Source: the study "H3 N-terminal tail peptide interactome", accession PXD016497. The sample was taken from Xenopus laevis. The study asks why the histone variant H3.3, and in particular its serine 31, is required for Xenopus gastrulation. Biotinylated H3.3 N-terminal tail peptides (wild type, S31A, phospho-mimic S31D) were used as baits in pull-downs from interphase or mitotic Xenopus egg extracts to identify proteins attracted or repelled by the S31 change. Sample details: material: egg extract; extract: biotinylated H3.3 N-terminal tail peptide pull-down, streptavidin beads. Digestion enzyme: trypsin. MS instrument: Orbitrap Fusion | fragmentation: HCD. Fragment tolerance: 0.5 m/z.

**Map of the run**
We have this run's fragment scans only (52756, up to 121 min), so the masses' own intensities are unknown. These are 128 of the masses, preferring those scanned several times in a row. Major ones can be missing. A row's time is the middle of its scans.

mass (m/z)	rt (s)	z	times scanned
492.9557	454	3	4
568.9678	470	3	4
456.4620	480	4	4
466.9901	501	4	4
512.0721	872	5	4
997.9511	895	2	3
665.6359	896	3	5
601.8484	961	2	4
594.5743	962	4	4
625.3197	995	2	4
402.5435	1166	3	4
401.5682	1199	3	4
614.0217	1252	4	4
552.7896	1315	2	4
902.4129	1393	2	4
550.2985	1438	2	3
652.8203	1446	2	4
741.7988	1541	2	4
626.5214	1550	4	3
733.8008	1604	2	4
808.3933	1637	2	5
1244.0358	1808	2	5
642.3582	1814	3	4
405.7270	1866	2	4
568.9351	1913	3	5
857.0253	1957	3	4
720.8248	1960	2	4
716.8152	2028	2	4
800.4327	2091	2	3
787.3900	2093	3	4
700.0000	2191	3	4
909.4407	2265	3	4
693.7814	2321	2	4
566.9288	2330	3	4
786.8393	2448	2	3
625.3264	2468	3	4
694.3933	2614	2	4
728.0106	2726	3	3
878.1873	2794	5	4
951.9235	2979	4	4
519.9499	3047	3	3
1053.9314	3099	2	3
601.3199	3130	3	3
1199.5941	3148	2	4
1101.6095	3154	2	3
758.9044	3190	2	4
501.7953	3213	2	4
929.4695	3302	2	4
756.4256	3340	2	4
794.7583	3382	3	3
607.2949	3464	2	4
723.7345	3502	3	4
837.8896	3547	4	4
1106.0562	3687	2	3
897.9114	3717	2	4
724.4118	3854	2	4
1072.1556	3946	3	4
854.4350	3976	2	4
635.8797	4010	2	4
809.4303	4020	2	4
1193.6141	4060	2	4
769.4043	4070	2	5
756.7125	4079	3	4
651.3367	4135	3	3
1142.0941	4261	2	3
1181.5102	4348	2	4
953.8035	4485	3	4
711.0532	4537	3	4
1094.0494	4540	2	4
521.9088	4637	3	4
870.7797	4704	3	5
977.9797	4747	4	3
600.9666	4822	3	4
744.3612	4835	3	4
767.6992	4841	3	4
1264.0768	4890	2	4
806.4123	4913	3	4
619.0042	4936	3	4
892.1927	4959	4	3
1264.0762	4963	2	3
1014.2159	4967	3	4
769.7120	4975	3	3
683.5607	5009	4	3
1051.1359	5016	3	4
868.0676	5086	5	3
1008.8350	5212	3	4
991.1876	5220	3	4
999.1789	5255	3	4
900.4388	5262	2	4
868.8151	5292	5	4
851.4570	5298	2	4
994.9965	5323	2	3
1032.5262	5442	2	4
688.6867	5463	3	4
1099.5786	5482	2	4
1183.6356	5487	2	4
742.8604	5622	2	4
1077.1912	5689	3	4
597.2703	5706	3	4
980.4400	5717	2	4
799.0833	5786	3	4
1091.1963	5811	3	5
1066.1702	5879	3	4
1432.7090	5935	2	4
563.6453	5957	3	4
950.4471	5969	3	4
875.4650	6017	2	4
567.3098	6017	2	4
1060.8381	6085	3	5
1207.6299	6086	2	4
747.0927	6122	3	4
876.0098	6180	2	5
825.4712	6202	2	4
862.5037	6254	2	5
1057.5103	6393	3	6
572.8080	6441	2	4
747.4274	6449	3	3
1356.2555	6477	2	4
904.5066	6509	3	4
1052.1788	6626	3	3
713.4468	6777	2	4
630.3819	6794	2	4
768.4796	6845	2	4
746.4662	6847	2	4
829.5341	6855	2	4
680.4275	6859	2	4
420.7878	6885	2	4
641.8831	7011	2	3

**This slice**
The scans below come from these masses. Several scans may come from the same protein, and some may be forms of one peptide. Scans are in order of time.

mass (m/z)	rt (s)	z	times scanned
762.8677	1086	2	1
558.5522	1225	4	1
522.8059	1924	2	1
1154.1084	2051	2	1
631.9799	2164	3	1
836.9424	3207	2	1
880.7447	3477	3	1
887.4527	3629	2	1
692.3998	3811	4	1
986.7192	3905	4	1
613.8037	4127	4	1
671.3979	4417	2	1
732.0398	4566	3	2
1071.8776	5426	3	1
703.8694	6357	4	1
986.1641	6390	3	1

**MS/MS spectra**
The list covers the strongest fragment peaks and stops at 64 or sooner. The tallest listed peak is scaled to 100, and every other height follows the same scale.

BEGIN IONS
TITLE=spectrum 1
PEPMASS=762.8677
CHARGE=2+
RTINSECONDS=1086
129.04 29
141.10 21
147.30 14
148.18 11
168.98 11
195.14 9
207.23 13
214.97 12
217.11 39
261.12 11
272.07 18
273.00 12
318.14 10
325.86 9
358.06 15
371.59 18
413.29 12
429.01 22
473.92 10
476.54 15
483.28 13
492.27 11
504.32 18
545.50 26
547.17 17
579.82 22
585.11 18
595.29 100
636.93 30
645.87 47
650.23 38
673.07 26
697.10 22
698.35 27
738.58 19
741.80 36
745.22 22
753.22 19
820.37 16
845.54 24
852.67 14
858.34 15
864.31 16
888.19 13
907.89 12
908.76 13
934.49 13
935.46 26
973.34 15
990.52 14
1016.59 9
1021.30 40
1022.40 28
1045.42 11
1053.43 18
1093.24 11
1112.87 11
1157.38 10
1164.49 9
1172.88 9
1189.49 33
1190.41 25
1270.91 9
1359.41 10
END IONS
Peptide: FSTPASNGLSSGTGGGK
Confidence in the match: confident, 99%
Annotated peaks: 595.29 -> y14^2+, 645.87 -> y15^2+, 1021.30 -> y12, 217.11 -> b2-H2O, 650.23 -> y8, 1189.49 -> y14, 636.93 -> y15-H2O^2+, 129.04 -> y1-H2O, 1022.40 -> y12 iso1, 745.22 -> b8-NH3 or y9-H2O, 504.32 -> b5, 820.37 -> y10, 858.34 -> b9-NH3, 207.23 -> a2, 934.49 -> y11, 261.12 -> y3, 318.14 -> y4, 325.86 -> y8^2+

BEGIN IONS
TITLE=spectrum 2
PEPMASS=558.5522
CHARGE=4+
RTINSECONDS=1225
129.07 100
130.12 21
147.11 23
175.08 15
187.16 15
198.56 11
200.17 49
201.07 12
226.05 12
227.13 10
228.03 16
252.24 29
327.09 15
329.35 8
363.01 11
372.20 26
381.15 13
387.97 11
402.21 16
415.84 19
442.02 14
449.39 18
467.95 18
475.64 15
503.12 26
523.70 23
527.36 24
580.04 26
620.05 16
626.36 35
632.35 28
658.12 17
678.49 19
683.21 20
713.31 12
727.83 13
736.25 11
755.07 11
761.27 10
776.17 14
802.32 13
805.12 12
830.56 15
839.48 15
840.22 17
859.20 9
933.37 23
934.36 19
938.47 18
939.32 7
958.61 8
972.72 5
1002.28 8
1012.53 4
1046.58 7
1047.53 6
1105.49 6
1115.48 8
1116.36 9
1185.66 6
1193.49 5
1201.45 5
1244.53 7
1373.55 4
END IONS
Peptide: NLKPTKPMQFLGDEETVRK
Confidence in the match: confident, 99%
Annotated peaks: 129.07 -> y1-H2O, 200.17 -> a2, 626.36 -> y16^3+, 252.24 -> y4^2+, 632.35 -> y5, 503.12 -> y4, 147.11 -> y1, 933.37 -> y8, 523.70 -> y9^2+, 678.49 -> b12^2+, 938.47 -> y16^2+, 228.03 -> b2, 402.21 -> y3, 830.56 -> y14-H2O^2+, 839.48 -> y14^2+, 381.15 -> y6^2+ or b7-H2O^2+, 736.25 -> b13^2+, 761.27 -> y6, 1002.28 -> y17^2+, 1046.58 -> y9, 1185.66 -> b10, 1193.49 -> y10

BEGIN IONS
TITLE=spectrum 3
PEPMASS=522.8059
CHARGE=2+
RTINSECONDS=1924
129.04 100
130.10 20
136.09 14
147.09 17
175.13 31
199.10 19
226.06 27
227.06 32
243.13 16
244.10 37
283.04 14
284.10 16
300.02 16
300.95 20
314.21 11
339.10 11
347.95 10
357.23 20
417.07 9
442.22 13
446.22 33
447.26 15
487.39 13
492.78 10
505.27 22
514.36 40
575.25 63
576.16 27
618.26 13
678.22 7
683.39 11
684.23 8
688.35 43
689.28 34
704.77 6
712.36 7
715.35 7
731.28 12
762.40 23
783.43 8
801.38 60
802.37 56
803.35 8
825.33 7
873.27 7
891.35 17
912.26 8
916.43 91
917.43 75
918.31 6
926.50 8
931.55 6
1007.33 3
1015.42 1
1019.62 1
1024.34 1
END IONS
Peptide: KDLLELASR
Confidence in the match: confident, 99%
Annotated peaks: 916.43 -> y8, 575.25 -> y5, 801.38 -> y7, 688.35 -> y6, 244.10 -> b2, 446.22 -> y4, 227.06 -> b2-NH3, 175.13 -> y1, 576.16 -> y5 iso1, 226.06 -> b2-H2O, 357.23 -> b3, 442.22 -> a4, 339.10 -> b3-H2O, 783.43 -> b7, 712.36 -> b6

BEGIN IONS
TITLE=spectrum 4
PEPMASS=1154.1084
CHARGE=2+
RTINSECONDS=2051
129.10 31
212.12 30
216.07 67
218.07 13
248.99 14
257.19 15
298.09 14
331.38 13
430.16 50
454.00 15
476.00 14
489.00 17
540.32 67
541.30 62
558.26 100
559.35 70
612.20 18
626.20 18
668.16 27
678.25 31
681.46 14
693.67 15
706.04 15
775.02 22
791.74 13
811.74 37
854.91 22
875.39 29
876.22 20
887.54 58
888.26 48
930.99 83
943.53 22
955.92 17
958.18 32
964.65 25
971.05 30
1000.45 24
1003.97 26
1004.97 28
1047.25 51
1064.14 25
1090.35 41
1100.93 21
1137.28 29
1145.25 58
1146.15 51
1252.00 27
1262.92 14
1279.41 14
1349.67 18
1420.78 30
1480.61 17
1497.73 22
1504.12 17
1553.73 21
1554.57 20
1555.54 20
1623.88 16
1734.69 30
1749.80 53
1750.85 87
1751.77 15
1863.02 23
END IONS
Peptide: LTSKQPVGFVTFDNRAGAEAAK
Confidence in the match: confident, 99%
Annotated peaks: 558.26 -> b5, 540.32 -> b5-H2O, 887.54 -> y9, 1145.25 -> p-H2O^2+, 1749.80 -> y17, 1047.25 -> y20^2+, 430.16 -> b4, 958.18 -> b9, 129.10 -> y1-H2O, 1420.78 -> b13, 875.39 -> y17^2+, 1003.97 -> y19^2+, 1553.73 -> y15, 1554.57 -> y15 iso1, 1349.67 -> y13, 626.20 -> y12^2+, 489.00 -> y5, 218.07 -> y2

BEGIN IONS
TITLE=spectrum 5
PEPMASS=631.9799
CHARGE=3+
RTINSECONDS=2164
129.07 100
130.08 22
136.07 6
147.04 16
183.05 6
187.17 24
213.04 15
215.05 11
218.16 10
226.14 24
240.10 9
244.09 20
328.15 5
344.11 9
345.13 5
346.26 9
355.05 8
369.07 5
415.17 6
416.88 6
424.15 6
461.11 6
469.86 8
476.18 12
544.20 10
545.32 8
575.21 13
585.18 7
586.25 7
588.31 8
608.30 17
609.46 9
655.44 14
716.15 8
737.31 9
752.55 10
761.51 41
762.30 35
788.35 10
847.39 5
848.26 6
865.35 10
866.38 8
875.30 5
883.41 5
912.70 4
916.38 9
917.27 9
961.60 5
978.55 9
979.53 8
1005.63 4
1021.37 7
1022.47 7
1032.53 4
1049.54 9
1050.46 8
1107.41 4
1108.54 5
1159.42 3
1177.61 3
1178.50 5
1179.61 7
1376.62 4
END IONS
Peptide: (ac)-SDKPDMAEIEKFDKAK
Confidence in the match: confident, 98%
Annotated peaks: 129.07 -> y1-H2O, 761.51 -> y13^2+, 187.17 -> b3^2+, 608.30 -> y5, 147.04 -> y1, 655.44 -> y11^2+, 752.55 -> y13-H2O^2+, 865.35 -> y7 or b15-H2O^2+, 218.16 -> y2, 916.38 -> b8, 978.55 -> y8, 609.46 -> y5 iso1, 346.26 -> y3, 716.15 -> b6, 585.18 -> b5, 1178.50 -> y10, 328.15 -> y3-H2O, 847.39 -> y7-H2O, 883.41 -> y15^2+, 961.60 -> y8-NH3

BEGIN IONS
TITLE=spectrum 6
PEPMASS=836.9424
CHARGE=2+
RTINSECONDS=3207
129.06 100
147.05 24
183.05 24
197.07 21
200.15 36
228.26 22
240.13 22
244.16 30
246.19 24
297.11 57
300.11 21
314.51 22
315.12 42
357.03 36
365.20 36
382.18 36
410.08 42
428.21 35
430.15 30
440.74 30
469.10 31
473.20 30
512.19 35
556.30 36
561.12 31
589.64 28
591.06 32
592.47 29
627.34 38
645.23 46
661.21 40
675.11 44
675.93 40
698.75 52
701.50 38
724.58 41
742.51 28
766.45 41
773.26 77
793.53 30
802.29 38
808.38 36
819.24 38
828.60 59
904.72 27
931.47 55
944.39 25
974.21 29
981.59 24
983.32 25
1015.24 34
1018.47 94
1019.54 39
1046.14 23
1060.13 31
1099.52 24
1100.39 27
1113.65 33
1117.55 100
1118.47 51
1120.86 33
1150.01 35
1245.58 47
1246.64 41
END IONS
Peptide: EANIQVSEGDTVLAVK
Confidence in the match: confident, 99%
Annotated peaks: 129.06 -> y1-H2O, 1117.55 -> y11, 1018.47 -> y10, 931.47 -> y9, 1118.47 -> y11 iso1, 1245.58 -> y12, 315.12 -> b3, 1246.64 -> y12 iso1, 1019.54 -> y10 iso1, 627.34 -> a6, 802.29 -> y8, 556.30 -> b5, 428.21 -> b4, 430.15 -> y4, 742.51 -> b7, 246.19 -> y2, 1099.52 -> y11-H2O, 183.05 -> b2-H2O, 147.05 -> y1, 300.11 -> y3-NH3

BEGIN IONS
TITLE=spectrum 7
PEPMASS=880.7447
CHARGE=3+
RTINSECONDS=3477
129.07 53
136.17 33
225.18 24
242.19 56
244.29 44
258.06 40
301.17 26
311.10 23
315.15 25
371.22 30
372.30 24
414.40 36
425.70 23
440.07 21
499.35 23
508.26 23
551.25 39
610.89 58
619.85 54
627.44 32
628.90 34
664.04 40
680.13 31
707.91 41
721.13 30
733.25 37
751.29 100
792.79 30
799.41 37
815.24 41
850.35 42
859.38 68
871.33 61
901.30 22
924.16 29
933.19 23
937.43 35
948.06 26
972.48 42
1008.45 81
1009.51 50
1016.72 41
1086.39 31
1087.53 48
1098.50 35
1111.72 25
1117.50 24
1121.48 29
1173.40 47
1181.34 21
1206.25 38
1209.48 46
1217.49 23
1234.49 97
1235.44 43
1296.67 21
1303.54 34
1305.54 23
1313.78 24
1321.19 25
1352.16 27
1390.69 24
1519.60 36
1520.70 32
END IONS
Peptide: NAERDWENASTASSIASVAEYSGPK
Confidence in the match: confident, 99%
Annotated peaks: 751.29 -> y7, 1008.45 -> y10, 129.07 -> y1-H2O, 1009.51 -> y10 iso1, 1173.40 -> b10, 244.29 -> y2, 850.35 -> y8, 707.91 -> b13-H2O^2+, 551.25 -> y5, 1519.60 -> b14, 937.43 -> y9, 136.17 -> immonium Y, 1520.70 -> b14 iso1, 1086.39 -> b9, 680.13 -> y6, 1121.48 -> y11, 301.17 -> y3, 315.15 -> b3, 499.35 -> b8-H2O^2+, 508.26 -> b8^2+, 425.70 -> y8^2+, 901.30 -> b7

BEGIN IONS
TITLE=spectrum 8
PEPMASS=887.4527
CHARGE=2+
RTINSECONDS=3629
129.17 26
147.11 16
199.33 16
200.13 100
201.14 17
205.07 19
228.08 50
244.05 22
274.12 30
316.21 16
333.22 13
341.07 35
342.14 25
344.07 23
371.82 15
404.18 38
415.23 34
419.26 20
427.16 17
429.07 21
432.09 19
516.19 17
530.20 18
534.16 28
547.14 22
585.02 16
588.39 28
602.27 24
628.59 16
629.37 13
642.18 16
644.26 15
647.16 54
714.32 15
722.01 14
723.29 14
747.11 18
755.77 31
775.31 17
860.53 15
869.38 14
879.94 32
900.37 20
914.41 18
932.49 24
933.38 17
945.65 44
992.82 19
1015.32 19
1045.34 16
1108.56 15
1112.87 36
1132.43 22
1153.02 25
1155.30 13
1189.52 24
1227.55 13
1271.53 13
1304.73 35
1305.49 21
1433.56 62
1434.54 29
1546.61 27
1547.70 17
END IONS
Peptide: NILEDGSLNTEAITQR
Confidence in the match: confident, 99%
Annotated peaks: 200.13 -> a2, 1433.56 -> y13, 228.08 -> b2, 404.18 -> y3, 341.07 -> b3, 1304.73 -> y12, 1434.54 -> y13 iso1, 588.39 -> y5, 1546.61 -> y14, 1189.52 -> y11, 932.49 -> y8, 1132.43 -> y10, 914.41 -> y8-H2O, 1547.70 -> y14 iso1, 933.38 -> y8 iso1, 642.18 -> b6, 585.02 -> b5, 1045.34 -> y9

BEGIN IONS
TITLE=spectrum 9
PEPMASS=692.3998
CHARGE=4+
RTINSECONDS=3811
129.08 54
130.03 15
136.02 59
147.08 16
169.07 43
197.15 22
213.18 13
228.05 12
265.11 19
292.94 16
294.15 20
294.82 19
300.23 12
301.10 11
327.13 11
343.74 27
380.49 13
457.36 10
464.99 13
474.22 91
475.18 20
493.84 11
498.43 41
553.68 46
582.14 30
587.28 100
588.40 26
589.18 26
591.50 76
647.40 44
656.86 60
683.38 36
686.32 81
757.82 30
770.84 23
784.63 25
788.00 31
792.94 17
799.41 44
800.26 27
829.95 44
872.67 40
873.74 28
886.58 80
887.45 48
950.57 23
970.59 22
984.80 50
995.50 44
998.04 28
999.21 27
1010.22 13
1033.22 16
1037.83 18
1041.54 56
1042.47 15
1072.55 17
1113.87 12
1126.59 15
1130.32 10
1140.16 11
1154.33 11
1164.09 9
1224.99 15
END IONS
Peptide: YELHNLLDKPQLHGIPVLVLGNKR
Confidence in the match: confident, 99%
Annotated peaks: 587.28 -> y5, 474.22 -> y4, 686.32 -> y6, 886.58 -> b15^2+, 591.50 -> b15^3+, 656.86 -> b17^3+, 136.02 -> immonium Y, 1041.54 -> b18^2+, 984.80 -> b17^2+, 553.68 -> b14^3+, 829.95 -> b14^2+, 995.50 -> y9, 799.41 -> y7, 498.43 -> y9^2+, 788.00 -> y21^3+, 343.74 -> y6^2+, 800.26 -> y7 iso1, 588.40 -> y5 iso1, 475.18 -> y4 iso1, 294.15 -> y5^2+, 265.11 -> a2, 147.08 -> b2^2+, 292.94 -> b2, 1126.59 -> b9

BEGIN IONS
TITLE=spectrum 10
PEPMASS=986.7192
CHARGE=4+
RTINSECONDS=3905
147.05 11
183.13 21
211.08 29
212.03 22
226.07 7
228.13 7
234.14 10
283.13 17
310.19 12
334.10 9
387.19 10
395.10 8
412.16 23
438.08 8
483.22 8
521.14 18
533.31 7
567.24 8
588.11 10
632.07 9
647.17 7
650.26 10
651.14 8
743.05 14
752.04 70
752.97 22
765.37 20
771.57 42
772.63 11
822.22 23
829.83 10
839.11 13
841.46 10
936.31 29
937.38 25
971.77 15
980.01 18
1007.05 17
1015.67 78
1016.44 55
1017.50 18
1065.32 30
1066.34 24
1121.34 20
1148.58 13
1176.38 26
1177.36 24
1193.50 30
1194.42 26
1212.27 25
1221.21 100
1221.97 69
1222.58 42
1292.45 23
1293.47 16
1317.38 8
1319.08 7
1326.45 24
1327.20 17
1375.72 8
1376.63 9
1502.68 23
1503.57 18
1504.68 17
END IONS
Peptide: EFGVQIKFPDREETPQGAPNAEPLVQEN(deam)GDEGTESK
Confidence in the match: likely, 75%
Also possible: EFGVQIKFPDREETPQGAPNAEPLVQ(deam)ENGDEGTESK (unlikely, 10%); EFGVQIKFPDREETPQGAPNAEPLVQENGDEGTESK with an M+1 precursor (unlikely, 10%)
Annotated peaks, taking the likeliest candidate: 1221.21 -> b22^2+, 1015.67 -> b18^2+, 771.57 -> b21^3+, 1212.27 -> b22-H2O^2+, 1326.45 -> b24^2+, 822.22 -> y8, 765.37 -> y7, 1121.34 -> b20^2+, 521.14 -> y5, 980.01 -> b17^2+, 839.11 -> b14^2+, 147.05 -> y1, 650.26 -> y6, 234.14 -> y2, 334.10 -> b3, 1375.72 -> b25^2+, 647.17 -> y12^2+, 533.31 -> a5

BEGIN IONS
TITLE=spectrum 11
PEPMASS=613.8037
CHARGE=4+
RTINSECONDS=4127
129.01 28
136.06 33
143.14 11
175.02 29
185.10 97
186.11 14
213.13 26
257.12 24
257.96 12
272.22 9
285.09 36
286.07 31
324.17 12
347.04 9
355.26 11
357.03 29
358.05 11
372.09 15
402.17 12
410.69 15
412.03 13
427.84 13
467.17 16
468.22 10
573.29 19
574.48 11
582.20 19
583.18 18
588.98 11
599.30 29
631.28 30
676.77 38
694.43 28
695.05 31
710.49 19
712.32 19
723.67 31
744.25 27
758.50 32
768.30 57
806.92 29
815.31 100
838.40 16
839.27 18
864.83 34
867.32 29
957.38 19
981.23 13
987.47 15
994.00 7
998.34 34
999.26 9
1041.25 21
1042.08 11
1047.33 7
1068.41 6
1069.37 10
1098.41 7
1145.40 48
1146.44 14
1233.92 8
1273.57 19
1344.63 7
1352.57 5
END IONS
Peptide: HFSPADAERVLEYVQKDYER
Confidence in the match: confident, 99%
Annotated peaks: 676.77 -> b12^2+, 285.09 -> b2, 136.06 -> immonium Y, 758.50 -> b13^2+, 723.67 -> y18^3+, 175.02 -> y1, 694.43 -> y17^3+, 257.12 -> a2, 1041.25 -> y17^2+, 582.20 -> y4, 710.49 -> y5, 957.38 -> y15^2+, 838.40 -> y6, 467.17 -> y3, 372.09 -> b3, 143.14 -> b2^2+, 1352.57 -> b12

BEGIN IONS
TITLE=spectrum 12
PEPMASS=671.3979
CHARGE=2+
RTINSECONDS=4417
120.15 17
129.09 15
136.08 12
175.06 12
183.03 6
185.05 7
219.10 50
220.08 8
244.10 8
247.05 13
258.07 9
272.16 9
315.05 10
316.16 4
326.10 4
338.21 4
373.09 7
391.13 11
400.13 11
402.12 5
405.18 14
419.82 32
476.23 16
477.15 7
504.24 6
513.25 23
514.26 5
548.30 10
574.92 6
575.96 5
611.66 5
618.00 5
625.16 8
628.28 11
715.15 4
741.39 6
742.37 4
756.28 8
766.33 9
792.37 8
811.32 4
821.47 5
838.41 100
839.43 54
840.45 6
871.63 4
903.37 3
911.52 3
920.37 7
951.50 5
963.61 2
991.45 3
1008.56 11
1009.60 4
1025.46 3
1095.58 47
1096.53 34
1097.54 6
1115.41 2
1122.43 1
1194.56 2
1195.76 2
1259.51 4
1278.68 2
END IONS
Peptide: FVSGLPIDIKPR
Confidence in the match: probable, 95%
Annotated peaks: 838.41 -> y7, 839.43 -> y7 iso1, 219.10 -> a2, 1095.58 -> y10, 1096.53 -> y10 iso1, 419.82 -> y7^2+, 513.25 -> y4, 476.23 -> a5 or y8^2+, 247.05 -> b2, 175.06 -> y1, 400.13 -> y3, 391.13 -> b4, 1008.56 -> y9, 628.28 -> y5, 548.30 -> y10^2+, 272.16 -> y2, 373.09 -> b4-H2O, 504.24 -> b5, 741.39 -> y6, 514.26 -> y4 iso1, 951.50 -> y8, 821.47 -> y7-NH3, 811.32 -> b8-H2O, 1009.60 -> y9 iso1, 991.45 -> y9-NH3

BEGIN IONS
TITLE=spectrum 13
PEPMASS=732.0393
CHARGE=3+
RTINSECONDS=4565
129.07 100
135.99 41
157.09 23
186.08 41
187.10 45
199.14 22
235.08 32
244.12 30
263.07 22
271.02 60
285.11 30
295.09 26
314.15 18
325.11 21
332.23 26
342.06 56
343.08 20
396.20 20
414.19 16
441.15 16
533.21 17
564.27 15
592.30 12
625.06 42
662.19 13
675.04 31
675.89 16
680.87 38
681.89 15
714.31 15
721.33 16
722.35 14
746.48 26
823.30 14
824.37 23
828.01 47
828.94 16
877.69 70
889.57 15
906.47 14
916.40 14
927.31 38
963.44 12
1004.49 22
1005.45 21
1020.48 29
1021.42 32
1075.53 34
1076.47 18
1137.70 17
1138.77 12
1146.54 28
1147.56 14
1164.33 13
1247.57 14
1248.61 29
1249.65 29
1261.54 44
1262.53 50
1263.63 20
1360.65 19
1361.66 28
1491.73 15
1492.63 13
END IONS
Peptide: GVNAVVYMVDAADLDKVEASK
Confidence in the match: confident, 99%
Annotated peaks: 129.07 -> a2 or y1-H2O, 877.69 -> y16^2+, 271.02 -> b3, 342.06 -> b4, 828.01 -> y15^2+, 1261.54 -> y12, 135.99 -> immonium Y, 927.31 -> y17^2+, 680.87 -> y13^2+, 1075.53 -> y10, 1146.54 -> y11, 746.48 -> y14^2+, 157.09 -> b2, 1004.49 -> y9, 325.11 -> b4-NH3, 1360.65 -> y13, 1076.47 -> y10 iso1, 314.15 -> a4, 533.21 -> y5, 441.15 -> b5, 1491.73 -> y14, 889.57 -> y8, 916.40 -> b9-NH3, 1147.56 -> y11 iso1, 1492.63 -> y14 iso1

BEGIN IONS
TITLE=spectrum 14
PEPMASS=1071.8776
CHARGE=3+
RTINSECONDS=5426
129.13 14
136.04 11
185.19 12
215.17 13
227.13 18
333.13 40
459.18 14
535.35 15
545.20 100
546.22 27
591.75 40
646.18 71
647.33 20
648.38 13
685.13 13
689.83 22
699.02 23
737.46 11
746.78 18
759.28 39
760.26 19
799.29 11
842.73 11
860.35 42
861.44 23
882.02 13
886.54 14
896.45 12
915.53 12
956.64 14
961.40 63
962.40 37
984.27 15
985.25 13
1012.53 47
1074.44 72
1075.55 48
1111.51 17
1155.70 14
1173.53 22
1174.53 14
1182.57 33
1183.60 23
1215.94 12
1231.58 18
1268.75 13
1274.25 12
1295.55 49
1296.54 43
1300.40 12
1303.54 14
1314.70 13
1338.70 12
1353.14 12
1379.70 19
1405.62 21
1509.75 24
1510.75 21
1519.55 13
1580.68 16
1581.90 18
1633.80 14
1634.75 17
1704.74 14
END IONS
Peptide: TRSNPENNVGLITLANNCEVLTTLTPDTGR
Confidence in the match: confident, 99%
Annotated peaks: 545.20 -> y5, 1074.44 -> y10, 646.18 -> y6, 961.40 -> y9, 1295.55 -> b12, 1075.55 -> y10 iso1, 1296.54 -> b12 iso1, 860.35 -> y8, 591.75 -> b11^2+, 333.13 -> y3, 759.28 -> y7, 962.40 -> y9 iso1, 1182.57 -> b11, 546.22 -> y5 iso1, 1509.75 -> b14, 1183.60 -> b11 iso1, 699.02 -> b13^2+, 861.44 -> y8 iso1, 1173.53 -> y11, 1510.75 -> b14 iso1, 1405.62 -> y13, 647.33 -> y6 iso1, 760.26 -> y7 iso1, 1379.70 -> b13-NH3, 1634.75 -> y15 iso1, 1580.68 -> b15, 535.35 -> b10^2+, 956.64 -> b18^2+, 459.18 -> b4, 1174.53 -> y11 iso1, 1633.80 -> y15, 1704.74 -> y16, 1519.55 -> y14, 685.13 -> b6, 799.29 -> b7

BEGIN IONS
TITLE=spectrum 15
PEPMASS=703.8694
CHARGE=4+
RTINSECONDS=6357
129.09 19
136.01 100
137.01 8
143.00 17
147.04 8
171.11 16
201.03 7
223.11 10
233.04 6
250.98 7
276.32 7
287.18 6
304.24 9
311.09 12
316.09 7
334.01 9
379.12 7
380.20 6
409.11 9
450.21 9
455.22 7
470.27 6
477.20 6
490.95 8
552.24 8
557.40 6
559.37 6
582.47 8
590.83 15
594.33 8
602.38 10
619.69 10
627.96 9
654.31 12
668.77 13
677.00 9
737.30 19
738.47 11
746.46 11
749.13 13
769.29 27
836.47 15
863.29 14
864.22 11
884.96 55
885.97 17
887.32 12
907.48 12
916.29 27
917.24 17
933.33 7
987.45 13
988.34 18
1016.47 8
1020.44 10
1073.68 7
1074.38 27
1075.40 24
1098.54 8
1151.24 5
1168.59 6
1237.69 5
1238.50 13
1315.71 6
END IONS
Peptide: AHQNTLESYPPFLFFLAVGGLTHPR
Confidence in the match: probable, 90%
Annotated peaks: 136.01 -> immonium Y, 884.96 -> y16^2+, 1074.38 -> y19^2+, 737.30 -> y7, 836.47 -> y8, 1238.50 -> b11, 907.48 -> y9, 738.47 -> y7 iso1, 619.69 -> b11^2+, 1020.44 -> y10, 409.11 -> y3, 1016.47 -> a9, 552.24 -> b5

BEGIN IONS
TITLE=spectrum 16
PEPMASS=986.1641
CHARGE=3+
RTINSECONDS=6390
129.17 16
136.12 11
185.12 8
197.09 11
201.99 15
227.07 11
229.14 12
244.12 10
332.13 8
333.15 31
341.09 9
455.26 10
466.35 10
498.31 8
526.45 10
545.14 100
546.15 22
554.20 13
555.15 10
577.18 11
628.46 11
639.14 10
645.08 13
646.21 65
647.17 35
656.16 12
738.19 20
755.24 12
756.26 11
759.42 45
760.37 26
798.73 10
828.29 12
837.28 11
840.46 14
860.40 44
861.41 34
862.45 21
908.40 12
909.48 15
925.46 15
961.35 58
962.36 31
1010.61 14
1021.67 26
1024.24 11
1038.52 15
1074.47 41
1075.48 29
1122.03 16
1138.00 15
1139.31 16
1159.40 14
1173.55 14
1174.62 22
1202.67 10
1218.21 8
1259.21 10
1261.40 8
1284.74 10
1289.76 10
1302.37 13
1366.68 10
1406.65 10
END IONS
Relative to scan 14, this peptide measures about 257.14 Da lighter. Shared peaks include scan 14's y3, y5, y6, y7, y8, y9, y10 and y11. Moved by the same mass, divided by the ion's charge: that scan's b4 to 201.99 (b2 here), b11 to 925.46 (b9 here), b12 to 1038.52 (b10 here), b18^2+ to 828.29 (b16^2+ here).
Peptide: SNPENNVGLITLANNCEVLTTLTPDTGR
Confidence in the match: confident, 99%
Annotated peaks: 545.14 -> y5, 646.21 -> y6, 961.35 -> y9, 759.42 -> y7, 860.40 -> y8, 1074.47 -> y10, 647.17 -> y6 iso1, 333.15 -> y3, 962.36 -> y9 iso1, 1075.48 -> y10 iso1, 546.15 -> y5 iso1, 738.19 -> b7-NH3, 925.46 -> b9, 1038.52 -> b10, 909.48 -> y17^2+, 201.99 -> b2, 1173.55 -> y11, 755.24 -> b7, 828.29 -> b16^2+, 908.40 -> b9-NH3, 656.16 -> b6, 639.14 -> b6-NH3

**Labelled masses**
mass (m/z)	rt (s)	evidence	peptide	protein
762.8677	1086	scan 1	FSTPASNGLSSGTGGGK	nup153
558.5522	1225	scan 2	NLKPTKPMQFLGDEETVRK	pgam1.S
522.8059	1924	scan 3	KDLLELASR	hdlbp.S
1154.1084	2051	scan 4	LTSKQPVGFVTFDNRAGAEAAK	rbpms2
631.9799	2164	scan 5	(ac)-SDKPDMAEIEKFDKAK	tmsb4
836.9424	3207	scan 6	EANIQVSEGDTVLAVK	a variant or close relative of ubl4a
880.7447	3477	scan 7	NAERDWENASTASSIASVAEYSGPK	Calmodulin-regulated spectrin-associated protein 1-like isoform X1 (A0A8J1LHX2)
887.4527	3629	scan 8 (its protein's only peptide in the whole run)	NILEDGSLNTEAITQR	sptbn1.L (rests on one peptide)
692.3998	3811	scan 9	YELHNLLDKPQLHGIPVLVLGNKR	arl10b.L
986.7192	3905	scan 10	EFGVQIKFPDREETPQGAPNAEPLVQEN(deam)GDEGTESK (modification uncertain)	hdlbp.S
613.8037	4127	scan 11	HFSPADAERVLEYVQKDYER	ubl4a
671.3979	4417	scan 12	FVSGLPIDIKPR	rbpms2
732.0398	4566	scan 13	GVNAVVYMVDAADLDKVEASK	arl10b.L
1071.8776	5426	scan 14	TRSNPENNVGLITLANNCEVLTTLTPDTGR	Xrpn10c
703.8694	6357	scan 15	AHQNTLESYPPFLFFLAVGGLTHPR	a variant or close relative of mgst3.L
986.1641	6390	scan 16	SNPENNVGLITLANNCEVLTTLTPDTGR	Xrpn10c

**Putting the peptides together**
- Scans 3 and 10: 2 peptides of Vigilin (hdlbp.S, A0A1L8G4G8). These scans cover residues 494-502 and 901-936 of its 1281 residues.
- Scans 4 and 12: 2 peptides of RNA-binding protein with multiple splicing 2 (rbpms2, Q9YGP5). These scans cover residues 23-34 and 53-74 of its 196 residues.
- Scans 6 and 11: 2 peptides of Ubiquitin-like protein 4A (ubl4a, Q0D261) or of its close relatives.
- Scans 9 and 13: 2 peptides of MGC114718 protein (arl10b.L, Q52KX1). These scans cover residues 88-132 of its 186 residues.
- Scans 14 and 16: 2 peptides of 26S proteasome non-ATPase regulatory subunit 4 (Xrpn10c, Q7ZTP3). These scans cover residues 52-81 of its 387 residues.